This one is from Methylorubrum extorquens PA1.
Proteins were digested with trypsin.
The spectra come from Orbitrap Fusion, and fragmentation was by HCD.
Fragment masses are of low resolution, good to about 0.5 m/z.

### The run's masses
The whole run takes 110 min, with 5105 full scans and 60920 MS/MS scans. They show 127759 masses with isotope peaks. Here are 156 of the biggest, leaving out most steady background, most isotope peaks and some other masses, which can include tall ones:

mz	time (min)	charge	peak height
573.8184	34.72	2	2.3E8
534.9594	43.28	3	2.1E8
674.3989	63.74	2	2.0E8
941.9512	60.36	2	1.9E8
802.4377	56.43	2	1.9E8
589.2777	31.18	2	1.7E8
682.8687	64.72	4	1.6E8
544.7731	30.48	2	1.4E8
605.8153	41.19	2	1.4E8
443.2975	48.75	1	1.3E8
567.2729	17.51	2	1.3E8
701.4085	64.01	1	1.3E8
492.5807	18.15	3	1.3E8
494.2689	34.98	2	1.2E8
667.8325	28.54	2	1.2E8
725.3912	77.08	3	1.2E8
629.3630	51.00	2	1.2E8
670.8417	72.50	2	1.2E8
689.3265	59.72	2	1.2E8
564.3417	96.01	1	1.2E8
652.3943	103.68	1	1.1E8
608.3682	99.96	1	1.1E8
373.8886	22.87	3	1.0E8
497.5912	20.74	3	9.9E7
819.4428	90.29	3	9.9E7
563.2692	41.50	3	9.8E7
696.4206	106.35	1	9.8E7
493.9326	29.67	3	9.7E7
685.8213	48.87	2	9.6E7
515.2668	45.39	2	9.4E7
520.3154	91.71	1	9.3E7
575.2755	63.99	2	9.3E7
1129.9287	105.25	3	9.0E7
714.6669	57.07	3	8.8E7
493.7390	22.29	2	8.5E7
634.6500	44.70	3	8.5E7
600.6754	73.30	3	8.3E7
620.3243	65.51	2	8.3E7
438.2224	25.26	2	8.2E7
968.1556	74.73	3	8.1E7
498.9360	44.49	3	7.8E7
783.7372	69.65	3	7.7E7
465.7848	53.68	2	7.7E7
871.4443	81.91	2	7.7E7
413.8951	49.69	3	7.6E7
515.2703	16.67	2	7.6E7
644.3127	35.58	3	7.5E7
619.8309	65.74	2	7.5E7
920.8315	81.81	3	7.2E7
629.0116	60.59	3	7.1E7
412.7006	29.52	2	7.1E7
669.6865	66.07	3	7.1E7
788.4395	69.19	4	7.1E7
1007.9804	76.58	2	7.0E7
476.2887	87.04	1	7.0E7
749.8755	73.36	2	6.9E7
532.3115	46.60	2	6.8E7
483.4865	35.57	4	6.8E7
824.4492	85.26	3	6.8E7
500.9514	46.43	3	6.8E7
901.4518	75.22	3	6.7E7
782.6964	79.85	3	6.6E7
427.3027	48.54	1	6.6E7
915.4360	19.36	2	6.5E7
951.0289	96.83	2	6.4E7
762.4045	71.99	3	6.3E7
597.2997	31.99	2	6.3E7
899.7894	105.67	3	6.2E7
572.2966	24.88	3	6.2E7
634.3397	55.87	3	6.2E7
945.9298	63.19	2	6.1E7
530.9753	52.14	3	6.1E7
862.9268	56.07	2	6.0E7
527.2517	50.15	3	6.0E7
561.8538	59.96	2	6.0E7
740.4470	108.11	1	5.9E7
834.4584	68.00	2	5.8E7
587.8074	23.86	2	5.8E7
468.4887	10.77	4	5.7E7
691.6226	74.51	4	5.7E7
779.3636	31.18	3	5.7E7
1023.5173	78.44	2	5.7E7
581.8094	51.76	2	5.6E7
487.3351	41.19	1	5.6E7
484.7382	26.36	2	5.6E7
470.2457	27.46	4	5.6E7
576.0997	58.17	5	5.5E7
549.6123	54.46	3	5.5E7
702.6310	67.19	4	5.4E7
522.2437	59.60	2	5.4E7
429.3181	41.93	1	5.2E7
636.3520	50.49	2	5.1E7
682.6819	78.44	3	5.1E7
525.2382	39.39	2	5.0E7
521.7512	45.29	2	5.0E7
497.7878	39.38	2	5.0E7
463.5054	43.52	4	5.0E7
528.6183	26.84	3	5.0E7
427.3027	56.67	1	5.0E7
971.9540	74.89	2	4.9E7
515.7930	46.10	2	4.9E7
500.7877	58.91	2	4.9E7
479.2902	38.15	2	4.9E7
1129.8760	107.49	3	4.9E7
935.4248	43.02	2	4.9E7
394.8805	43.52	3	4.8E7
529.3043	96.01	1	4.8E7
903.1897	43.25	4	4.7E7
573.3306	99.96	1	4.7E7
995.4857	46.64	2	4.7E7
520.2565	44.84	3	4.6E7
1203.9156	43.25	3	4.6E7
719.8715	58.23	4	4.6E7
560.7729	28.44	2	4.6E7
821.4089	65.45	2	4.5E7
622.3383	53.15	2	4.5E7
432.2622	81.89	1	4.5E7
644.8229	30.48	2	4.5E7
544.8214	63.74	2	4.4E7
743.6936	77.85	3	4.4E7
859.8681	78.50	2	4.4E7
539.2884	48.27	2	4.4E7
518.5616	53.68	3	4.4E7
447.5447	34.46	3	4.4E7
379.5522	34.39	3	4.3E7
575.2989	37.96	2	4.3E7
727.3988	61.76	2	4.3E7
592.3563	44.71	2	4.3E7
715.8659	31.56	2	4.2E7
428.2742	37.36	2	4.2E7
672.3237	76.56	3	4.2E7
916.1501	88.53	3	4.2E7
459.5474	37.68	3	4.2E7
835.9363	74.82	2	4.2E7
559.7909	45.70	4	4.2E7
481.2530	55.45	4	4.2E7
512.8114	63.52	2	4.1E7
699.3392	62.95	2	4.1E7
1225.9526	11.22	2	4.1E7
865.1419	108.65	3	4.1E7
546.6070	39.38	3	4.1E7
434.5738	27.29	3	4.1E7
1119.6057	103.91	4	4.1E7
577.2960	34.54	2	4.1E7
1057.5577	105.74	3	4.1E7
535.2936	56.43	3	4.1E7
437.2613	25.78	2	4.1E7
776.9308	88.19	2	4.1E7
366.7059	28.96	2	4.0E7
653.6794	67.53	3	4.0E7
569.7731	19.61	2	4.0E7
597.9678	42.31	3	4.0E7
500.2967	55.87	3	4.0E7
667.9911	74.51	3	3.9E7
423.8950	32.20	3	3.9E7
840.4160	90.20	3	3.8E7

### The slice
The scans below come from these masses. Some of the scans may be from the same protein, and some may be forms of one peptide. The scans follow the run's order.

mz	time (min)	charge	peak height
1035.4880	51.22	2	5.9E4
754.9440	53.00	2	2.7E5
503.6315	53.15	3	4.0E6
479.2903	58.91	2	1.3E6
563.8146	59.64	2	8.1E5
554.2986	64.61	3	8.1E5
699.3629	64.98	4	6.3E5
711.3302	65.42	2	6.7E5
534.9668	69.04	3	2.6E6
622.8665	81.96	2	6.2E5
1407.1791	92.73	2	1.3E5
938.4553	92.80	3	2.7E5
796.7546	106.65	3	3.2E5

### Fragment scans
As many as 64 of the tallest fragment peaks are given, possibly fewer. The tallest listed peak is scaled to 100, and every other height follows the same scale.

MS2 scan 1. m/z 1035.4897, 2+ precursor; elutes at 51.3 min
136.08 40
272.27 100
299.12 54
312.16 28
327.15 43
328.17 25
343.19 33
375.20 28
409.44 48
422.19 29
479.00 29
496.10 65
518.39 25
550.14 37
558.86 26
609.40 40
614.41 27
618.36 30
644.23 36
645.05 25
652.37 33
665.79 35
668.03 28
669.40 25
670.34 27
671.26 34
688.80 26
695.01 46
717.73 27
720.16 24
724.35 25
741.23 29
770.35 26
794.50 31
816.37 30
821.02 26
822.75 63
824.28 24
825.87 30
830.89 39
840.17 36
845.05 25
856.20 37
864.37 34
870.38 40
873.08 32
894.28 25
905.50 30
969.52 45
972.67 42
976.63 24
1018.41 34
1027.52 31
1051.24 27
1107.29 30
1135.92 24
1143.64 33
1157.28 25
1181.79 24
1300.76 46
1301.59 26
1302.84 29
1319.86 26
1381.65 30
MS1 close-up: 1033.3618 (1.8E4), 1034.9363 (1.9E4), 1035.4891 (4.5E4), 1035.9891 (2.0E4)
Possible identities: {"YYINDTGTGNTFNLSHPR": "near certain"}
Peak assignments:
272.27	y2
299.12	a2
327.15	b2
409.44	y3
422.19	b3-H2O
496.10	y4
609.40	y5
652.37	b5-NH3
669.40	b5
770.35	b6
816.37	y15^2
870.38	y7
1300.76	y12
1301.59	y12+i

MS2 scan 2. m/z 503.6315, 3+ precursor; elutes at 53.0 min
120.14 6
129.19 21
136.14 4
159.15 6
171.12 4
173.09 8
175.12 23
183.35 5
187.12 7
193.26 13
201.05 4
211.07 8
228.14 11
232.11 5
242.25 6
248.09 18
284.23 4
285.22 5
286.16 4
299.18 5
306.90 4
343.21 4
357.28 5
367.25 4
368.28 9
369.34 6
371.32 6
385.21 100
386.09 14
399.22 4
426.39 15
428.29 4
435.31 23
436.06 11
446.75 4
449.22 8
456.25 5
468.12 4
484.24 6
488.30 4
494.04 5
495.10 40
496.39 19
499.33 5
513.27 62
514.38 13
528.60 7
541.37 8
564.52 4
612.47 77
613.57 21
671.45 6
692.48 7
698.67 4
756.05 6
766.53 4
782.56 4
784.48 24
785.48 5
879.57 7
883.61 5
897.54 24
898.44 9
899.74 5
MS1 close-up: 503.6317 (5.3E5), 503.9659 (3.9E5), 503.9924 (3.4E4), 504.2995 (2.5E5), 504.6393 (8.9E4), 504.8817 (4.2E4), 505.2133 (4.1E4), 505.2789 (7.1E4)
Possible identities: {"LKELGADGLVQPLR": "near certain"}
Peak assignments:
175.12	y1
193.26	y3^2
242.25	b2
367.25	y3-H2O
368.28	y3-NH3
371.32	b3
385.21	y3
386.09	y3+i
496.39	y4-NH3
513.27	y4 or y10^2
541.37	b5
612.47	y5 or b6
782.56	y7
784.48	b8
785.48	b8+i
897.54	y8 or b9

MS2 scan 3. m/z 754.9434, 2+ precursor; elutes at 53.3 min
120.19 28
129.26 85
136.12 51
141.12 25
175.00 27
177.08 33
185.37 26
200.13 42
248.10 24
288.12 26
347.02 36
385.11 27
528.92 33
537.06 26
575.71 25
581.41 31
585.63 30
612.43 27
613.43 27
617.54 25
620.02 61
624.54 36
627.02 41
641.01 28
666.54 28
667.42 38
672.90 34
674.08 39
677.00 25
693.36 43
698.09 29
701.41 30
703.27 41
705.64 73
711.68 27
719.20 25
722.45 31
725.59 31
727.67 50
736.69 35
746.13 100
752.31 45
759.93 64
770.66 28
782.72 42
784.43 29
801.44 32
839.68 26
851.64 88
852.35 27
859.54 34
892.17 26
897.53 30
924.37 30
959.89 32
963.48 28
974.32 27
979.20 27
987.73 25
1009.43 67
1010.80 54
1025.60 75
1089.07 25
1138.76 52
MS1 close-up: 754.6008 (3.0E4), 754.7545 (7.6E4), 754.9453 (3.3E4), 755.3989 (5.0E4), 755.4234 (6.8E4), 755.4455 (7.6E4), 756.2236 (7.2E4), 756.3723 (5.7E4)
Possible identities: {"LKELGADGLVQPLR": "near certain"}
Peak assignments:
288.12	y2
612.43	y5 or b6
725.59	y6
727.67	b7
746.13	parent-H2O^2
782.72	y7
784.43	b8
897.53	y8
1025.60	y10
1138.76	y11

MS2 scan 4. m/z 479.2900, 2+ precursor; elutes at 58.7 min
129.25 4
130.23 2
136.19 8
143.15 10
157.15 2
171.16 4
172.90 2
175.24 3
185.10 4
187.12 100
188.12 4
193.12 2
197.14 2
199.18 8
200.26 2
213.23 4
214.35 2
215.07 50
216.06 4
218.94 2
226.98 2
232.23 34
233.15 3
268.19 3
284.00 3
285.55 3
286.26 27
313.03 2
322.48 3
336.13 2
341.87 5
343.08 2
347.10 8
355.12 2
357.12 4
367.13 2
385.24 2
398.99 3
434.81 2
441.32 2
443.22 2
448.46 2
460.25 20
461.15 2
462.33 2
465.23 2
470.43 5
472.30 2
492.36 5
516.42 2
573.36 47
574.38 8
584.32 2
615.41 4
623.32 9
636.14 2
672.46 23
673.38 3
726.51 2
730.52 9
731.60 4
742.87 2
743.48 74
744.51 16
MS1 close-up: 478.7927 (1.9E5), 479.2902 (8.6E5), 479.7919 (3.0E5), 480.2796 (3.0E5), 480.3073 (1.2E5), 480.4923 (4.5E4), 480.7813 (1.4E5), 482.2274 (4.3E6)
Possible identities: {"TLAVLLDGR": "near certain"}
Peak assignments:
175.24	y1
187.12	a2
197.14	b2-H2O
215.07	b2
232.23	y2
268.19	b3-H2O
286.26	b3
347.10	y3
385.24	b4
460.25	y4
461.15	y4+i
573.36	y5
574.38	y5+i
672.46	y6
673.38	y6+i
726.51	b7
743.48	y7
744.51	y7+i

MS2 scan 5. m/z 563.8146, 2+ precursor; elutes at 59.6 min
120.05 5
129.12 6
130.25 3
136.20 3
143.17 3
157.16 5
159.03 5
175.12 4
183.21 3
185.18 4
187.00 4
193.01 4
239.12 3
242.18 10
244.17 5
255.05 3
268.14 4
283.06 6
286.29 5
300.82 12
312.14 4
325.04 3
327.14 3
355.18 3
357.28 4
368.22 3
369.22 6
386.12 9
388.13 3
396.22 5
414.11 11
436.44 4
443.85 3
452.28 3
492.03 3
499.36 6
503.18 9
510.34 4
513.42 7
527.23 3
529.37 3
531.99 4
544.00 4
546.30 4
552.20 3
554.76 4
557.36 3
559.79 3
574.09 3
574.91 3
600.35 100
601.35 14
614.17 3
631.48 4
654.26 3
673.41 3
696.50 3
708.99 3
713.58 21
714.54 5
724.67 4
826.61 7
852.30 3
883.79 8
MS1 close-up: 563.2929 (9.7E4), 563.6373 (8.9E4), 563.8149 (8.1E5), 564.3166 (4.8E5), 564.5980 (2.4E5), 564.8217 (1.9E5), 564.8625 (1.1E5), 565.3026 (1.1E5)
Possible identities: {"GDAGLLPGLASR": "near certain"}
Peak assignments:
157.16	y1-H2O
175.12	y1
283.06	b4-H2O
300.82	y6^2
386.12	a5
396.22	b5-H2O
414.11	b5
503.18	y5
527.23	b6
600.35	y6
601.35	y6+i
713.58	y7
714.54	y7+i
826.61	y8

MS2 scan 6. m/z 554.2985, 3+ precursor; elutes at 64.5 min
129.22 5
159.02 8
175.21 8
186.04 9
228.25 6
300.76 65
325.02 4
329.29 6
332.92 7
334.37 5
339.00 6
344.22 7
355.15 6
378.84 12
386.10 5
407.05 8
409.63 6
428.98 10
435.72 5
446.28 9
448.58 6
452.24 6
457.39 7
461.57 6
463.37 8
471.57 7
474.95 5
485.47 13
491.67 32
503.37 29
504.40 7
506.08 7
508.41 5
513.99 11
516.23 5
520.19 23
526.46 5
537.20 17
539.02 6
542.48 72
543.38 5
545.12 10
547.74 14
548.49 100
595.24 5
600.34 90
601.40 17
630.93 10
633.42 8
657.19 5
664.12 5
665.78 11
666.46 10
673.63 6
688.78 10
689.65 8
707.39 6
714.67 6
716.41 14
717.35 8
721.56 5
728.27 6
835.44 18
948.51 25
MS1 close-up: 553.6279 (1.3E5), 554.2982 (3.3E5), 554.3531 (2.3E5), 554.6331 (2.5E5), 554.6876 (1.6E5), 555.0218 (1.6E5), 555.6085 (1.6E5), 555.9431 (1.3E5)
Compared with scan 5, this peptide measures about 534.26 Da heavier. Shared peaks include scan 5's y1, y5, y6 and y6^2. Moved by the same mass: that scan's b5 to 948.51 (b9 here).
Possible identities: {"GYWKGDAGLLPGLASR": "near certain"}
Peak assignments:
159.02	immonium W
175.21	y1
300.76	y6^2
446.28	y4
503.37	y5
504.40	y5+i
548.49	parent-H2O^3
600.34	y6
601.40	y6+i
707.39	b6
835.44	b8
948.51	b9

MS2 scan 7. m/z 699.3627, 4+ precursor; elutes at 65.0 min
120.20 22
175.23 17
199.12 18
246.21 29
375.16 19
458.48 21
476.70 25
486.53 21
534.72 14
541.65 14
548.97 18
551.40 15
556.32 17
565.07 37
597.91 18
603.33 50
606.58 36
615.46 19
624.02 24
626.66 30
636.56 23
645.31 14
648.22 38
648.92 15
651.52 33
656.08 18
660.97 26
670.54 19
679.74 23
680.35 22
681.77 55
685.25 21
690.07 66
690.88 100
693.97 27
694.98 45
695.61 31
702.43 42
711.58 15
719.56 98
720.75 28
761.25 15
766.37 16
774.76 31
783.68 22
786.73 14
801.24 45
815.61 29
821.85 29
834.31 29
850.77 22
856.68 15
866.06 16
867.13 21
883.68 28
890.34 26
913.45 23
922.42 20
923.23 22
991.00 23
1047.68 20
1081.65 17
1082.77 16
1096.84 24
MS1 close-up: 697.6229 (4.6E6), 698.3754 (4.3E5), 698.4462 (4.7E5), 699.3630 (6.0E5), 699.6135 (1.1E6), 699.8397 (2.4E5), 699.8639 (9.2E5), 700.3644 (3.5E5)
Possible identities: {"FGKRPLNGEETQWGLEHLVLDEAR": "near certain"}
Peak assignments:
120.20	immonium F
175.23	y1
246.21	y2
375.16	y3
565.07	b10^2
597.91	y10^2
603.33	y5
615.46	b11^2 or b16^3
626.66	y11^2
660.97	b17^3
670.54	b12-H2O^2
679.74	b12^2
694.98	parent-H2O^4
702.43	y6
719.56	y12^2
783.68	y13^2
801.24	b14^2
815.61	y7
834.31	y14^2
850.77	b22^3
922.42	b16^2
1081.65	y9
1096.84	b19^2

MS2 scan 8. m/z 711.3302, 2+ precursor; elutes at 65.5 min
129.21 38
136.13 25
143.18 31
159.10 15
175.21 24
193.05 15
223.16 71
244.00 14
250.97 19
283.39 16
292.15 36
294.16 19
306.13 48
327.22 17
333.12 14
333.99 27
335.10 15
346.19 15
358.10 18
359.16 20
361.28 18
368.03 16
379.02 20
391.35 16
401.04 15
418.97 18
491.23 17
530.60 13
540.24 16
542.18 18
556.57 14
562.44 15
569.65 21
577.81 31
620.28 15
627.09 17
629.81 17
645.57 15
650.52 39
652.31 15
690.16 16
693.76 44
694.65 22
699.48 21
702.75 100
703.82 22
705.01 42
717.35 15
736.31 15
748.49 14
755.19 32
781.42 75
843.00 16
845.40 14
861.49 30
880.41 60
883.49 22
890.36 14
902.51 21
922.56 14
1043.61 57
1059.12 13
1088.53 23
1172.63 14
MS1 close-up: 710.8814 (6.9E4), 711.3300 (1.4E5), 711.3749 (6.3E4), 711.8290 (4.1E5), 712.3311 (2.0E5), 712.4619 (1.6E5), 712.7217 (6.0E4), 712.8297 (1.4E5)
Possible identities: {"SYQYVMQAFER": "near certain"}
Peak assignments:
136.13	immonium Y
175.21	y1
223.16	a2
361.28	b3-H2O
391.35	y6^2
542.18	b4
650.52	y5
702.75	parent-H2O^2
781.42	y6
880.41	y7
883.49	b7-NH3
1043.61	y8

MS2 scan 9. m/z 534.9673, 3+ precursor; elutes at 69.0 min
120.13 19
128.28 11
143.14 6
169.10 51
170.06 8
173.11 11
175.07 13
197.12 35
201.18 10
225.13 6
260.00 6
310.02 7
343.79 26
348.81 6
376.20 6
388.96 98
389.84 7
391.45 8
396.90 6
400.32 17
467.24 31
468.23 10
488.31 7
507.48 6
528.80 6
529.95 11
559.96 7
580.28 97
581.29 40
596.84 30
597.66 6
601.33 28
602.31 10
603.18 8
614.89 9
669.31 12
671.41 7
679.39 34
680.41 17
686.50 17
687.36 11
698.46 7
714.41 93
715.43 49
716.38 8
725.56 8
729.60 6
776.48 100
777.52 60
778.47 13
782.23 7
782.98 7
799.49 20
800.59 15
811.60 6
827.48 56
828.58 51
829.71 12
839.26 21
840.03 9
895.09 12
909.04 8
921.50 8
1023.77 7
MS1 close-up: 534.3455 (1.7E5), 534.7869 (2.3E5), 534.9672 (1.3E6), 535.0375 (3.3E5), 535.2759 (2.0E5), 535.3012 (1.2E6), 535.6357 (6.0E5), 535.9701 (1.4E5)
Possible identities: {"SDRELLLPVIYER": "near certain"}
Peak assignments:
175.07	y1 or a2
348.81	b6-H2O^2
388.96	y6^2
467.24	y3
468.23	y3+i
488.31	b4
559.96	b10-H2O^2
580.28	y4
581.29	y4+i
601.33	b5
602.31	b5+i
679.39	y5
680.41	y5+i
714.41	b6
715.43	b6+i
776.48	y6
777.52	y6+i
827.48	b7

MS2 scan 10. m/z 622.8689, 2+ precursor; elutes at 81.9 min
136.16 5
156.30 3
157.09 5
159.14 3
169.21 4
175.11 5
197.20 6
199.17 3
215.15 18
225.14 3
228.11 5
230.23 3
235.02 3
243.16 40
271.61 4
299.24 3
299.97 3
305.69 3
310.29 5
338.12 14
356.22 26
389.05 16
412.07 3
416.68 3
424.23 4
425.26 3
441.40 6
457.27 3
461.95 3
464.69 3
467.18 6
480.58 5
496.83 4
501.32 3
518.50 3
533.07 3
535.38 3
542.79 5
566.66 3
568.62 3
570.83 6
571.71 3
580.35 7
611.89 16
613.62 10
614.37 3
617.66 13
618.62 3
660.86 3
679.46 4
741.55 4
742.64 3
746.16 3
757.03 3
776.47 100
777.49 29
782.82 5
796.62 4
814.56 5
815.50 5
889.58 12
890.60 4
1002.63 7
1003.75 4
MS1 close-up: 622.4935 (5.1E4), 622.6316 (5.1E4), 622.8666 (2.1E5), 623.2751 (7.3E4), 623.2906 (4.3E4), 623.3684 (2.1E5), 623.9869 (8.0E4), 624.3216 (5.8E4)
Against scan 9, the neutral mass is about 358.16 Da lighter. Shared peaks include that scan's y3, y4, y5, y6 and y6^2. Shifted by that mass: that scan's b5 to 243.16 (b2 here), b6 to 356.22 (b3 here).
Possible identities: {"ELLLPVIYER": "near certain"}
Peak assignments:
136.16	immonium Y
157.09	y1-H2O
175.11	y1
215.15	a2
225.14	b2-H2O
243.16	b2
338.12	b3-H2O
356.22	b3
389.05	y6^2
441.40	a4
467.18	y3
580.35	y4
613.62	parent-H2O^2
679.46	y5
776.47	y6
777.49	y6+i
889.58	y7
890.60	y7+i
1002.63	y8
1003.75	y8+i

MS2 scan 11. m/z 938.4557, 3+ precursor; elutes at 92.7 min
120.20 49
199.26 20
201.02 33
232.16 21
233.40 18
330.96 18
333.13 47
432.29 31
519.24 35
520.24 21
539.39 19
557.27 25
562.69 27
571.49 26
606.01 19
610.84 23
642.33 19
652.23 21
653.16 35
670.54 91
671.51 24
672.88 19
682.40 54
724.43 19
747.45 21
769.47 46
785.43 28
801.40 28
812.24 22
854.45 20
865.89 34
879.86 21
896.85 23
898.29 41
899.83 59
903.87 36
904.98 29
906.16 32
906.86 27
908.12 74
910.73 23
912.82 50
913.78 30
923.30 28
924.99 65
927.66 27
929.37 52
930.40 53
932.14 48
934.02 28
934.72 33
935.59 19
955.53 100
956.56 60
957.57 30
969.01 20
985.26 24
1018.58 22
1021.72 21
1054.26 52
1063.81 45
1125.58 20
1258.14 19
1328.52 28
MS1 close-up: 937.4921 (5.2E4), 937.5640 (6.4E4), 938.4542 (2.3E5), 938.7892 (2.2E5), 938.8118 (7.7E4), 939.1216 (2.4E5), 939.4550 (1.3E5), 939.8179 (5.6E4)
Possible identities: {"LLDTNLPDSQEVESFAVGESYSVTGR": "near certain"}
Peak assignments:
120.20	immonium F
199.26	a2
232.16	y2
333.13	y3
432.29	y4
519.24	y5
539.39	b5-H2O
557.27	b5
642.33	a6
670.54	b6
671.51	b6+i
682.40	y6
769.47	y7
785.43	y15-H2O^2
854.45	a8
898.29	y8
923.30	y17^2
930.40	b17^2
955.53	y9
956.56	y9+i
1054.26	y10
1125.58	y11

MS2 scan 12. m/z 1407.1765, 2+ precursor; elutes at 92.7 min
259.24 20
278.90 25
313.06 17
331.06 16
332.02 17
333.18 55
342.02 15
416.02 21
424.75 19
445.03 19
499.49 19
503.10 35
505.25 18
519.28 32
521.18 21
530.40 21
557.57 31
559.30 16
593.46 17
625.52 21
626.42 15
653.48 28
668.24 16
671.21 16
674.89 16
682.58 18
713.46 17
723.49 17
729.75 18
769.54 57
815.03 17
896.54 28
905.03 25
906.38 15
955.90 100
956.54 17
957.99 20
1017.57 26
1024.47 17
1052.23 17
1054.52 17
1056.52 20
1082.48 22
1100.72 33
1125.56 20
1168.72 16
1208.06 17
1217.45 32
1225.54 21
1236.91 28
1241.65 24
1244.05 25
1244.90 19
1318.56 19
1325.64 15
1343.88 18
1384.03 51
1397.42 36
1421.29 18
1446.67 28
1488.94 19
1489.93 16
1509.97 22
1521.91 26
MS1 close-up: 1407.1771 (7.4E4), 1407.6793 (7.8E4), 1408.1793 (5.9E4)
Same neutral mass as scan 11, in a different charge state and at about the same time. Shared peaks include that scan's b5, y3, y5, y6, y7, y9, y10 and y11.
Possible identities: {"LLDTNLPDSQEVESFAVGESYSVTGR": "very likely"}
Peak assignments:
333.18	y3
519.28	y5
557.57	b5
653.48	b6-NH3
682.58	y6
769.54	y7
955.90	y9
1054.52	y10
1125.56	y11
1236.91	y23^2
1325.64	b12
1488.94	y14
1489.93	y14+i

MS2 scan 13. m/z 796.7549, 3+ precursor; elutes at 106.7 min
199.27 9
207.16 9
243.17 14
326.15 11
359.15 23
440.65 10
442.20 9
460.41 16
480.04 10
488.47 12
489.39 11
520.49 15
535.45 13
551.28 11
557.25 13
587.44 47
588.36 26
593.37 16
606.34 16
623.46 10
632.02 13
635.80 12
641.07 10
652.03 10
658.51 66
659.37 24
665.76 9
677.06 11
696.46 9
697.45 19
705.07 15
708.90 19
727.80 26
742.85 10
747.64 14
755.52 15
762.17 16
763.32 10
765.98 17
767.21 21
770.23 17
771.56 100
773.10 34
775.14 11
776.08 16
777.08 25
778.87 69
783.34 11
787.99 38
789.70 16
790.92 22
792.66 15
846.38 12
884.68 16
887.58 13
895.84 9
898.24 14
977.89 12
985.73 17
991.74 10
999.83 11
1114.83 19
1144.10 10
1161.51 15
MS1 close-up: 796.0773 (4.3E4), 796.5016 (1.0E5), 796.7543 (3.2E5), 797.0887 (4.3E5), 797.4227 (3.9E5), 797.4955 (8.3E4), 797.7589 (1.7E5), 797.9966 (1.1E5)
Possible identities: {"SFGSVYYNSGVIETIIAVEAIR": "near certain"}
Peak assignments:
207.16	a2
488.47	y4
587.44	y5
658.51	y6
659.37	y6+i
771.56	y7
790.92	parent-H2O^3
884.68	y8
985.73	y9
1114.83	y10

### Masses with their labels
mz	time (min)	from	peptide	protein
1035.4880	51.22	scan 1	YYINDTGTGNTFNLSHPR	glgX
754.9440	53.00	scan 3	LKELGADGLVQPLR	ABC transporter permease (A0A1S1P1R1)
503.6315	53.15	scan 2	LKELGADGLVQPLR	ABC transporter permease (A0A1S1P1R1)
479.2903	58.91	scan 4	TLAVLLDGR	glgX
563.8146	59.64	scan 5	GDAGLLPGLASR	glgX
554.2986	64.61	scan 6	GYWKGDAGLLPGLASR	glgX
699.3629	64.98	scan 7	FGKRPLNGEETQWGLEHLVLDEAR	ABC transporter permease (A0A1S1P1R1)
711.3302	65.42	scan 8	SYQYVMQAFER	glgX
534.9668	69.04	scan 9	SDRELLLPVIYER	ABC transporter permease (A0A1S1P1R1)
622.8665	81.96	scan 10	ELLLPVIYER	ABC transporter permease (A0A1S1P1R1)
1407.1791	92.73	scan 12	LLDTNLPDSQEVESFAVGESYSVTGR	glgX
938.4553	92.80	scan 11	LLDTNLPDSQEVESFAVGESYSVTGR	glgX
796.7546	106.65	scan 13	SFGSVYYNSGVIETIIAVEAIR	ABC transporter permease (A0A1S1P1R1)

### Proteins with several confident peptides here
- Scans 1, 4, 5, 6, 8, 11 and 12: 6 peptides of Glycogen debranching enzyme (glgX, A0A1S1P9I3, Methylorubrum extorquens). These scans cover residues 320-337, 428-443, 634-642, 684-709 and 734-744 of its 758 residues.
- Scans 2, 3, 7, 9, 10 and 13: 5 peptides of ABC transporter permease (BK022_09145, A0A1S1P1R1, Methylorubrum extorquens). These scans cover residues 326-347, 353-390 and 422-434 of its 457 residues.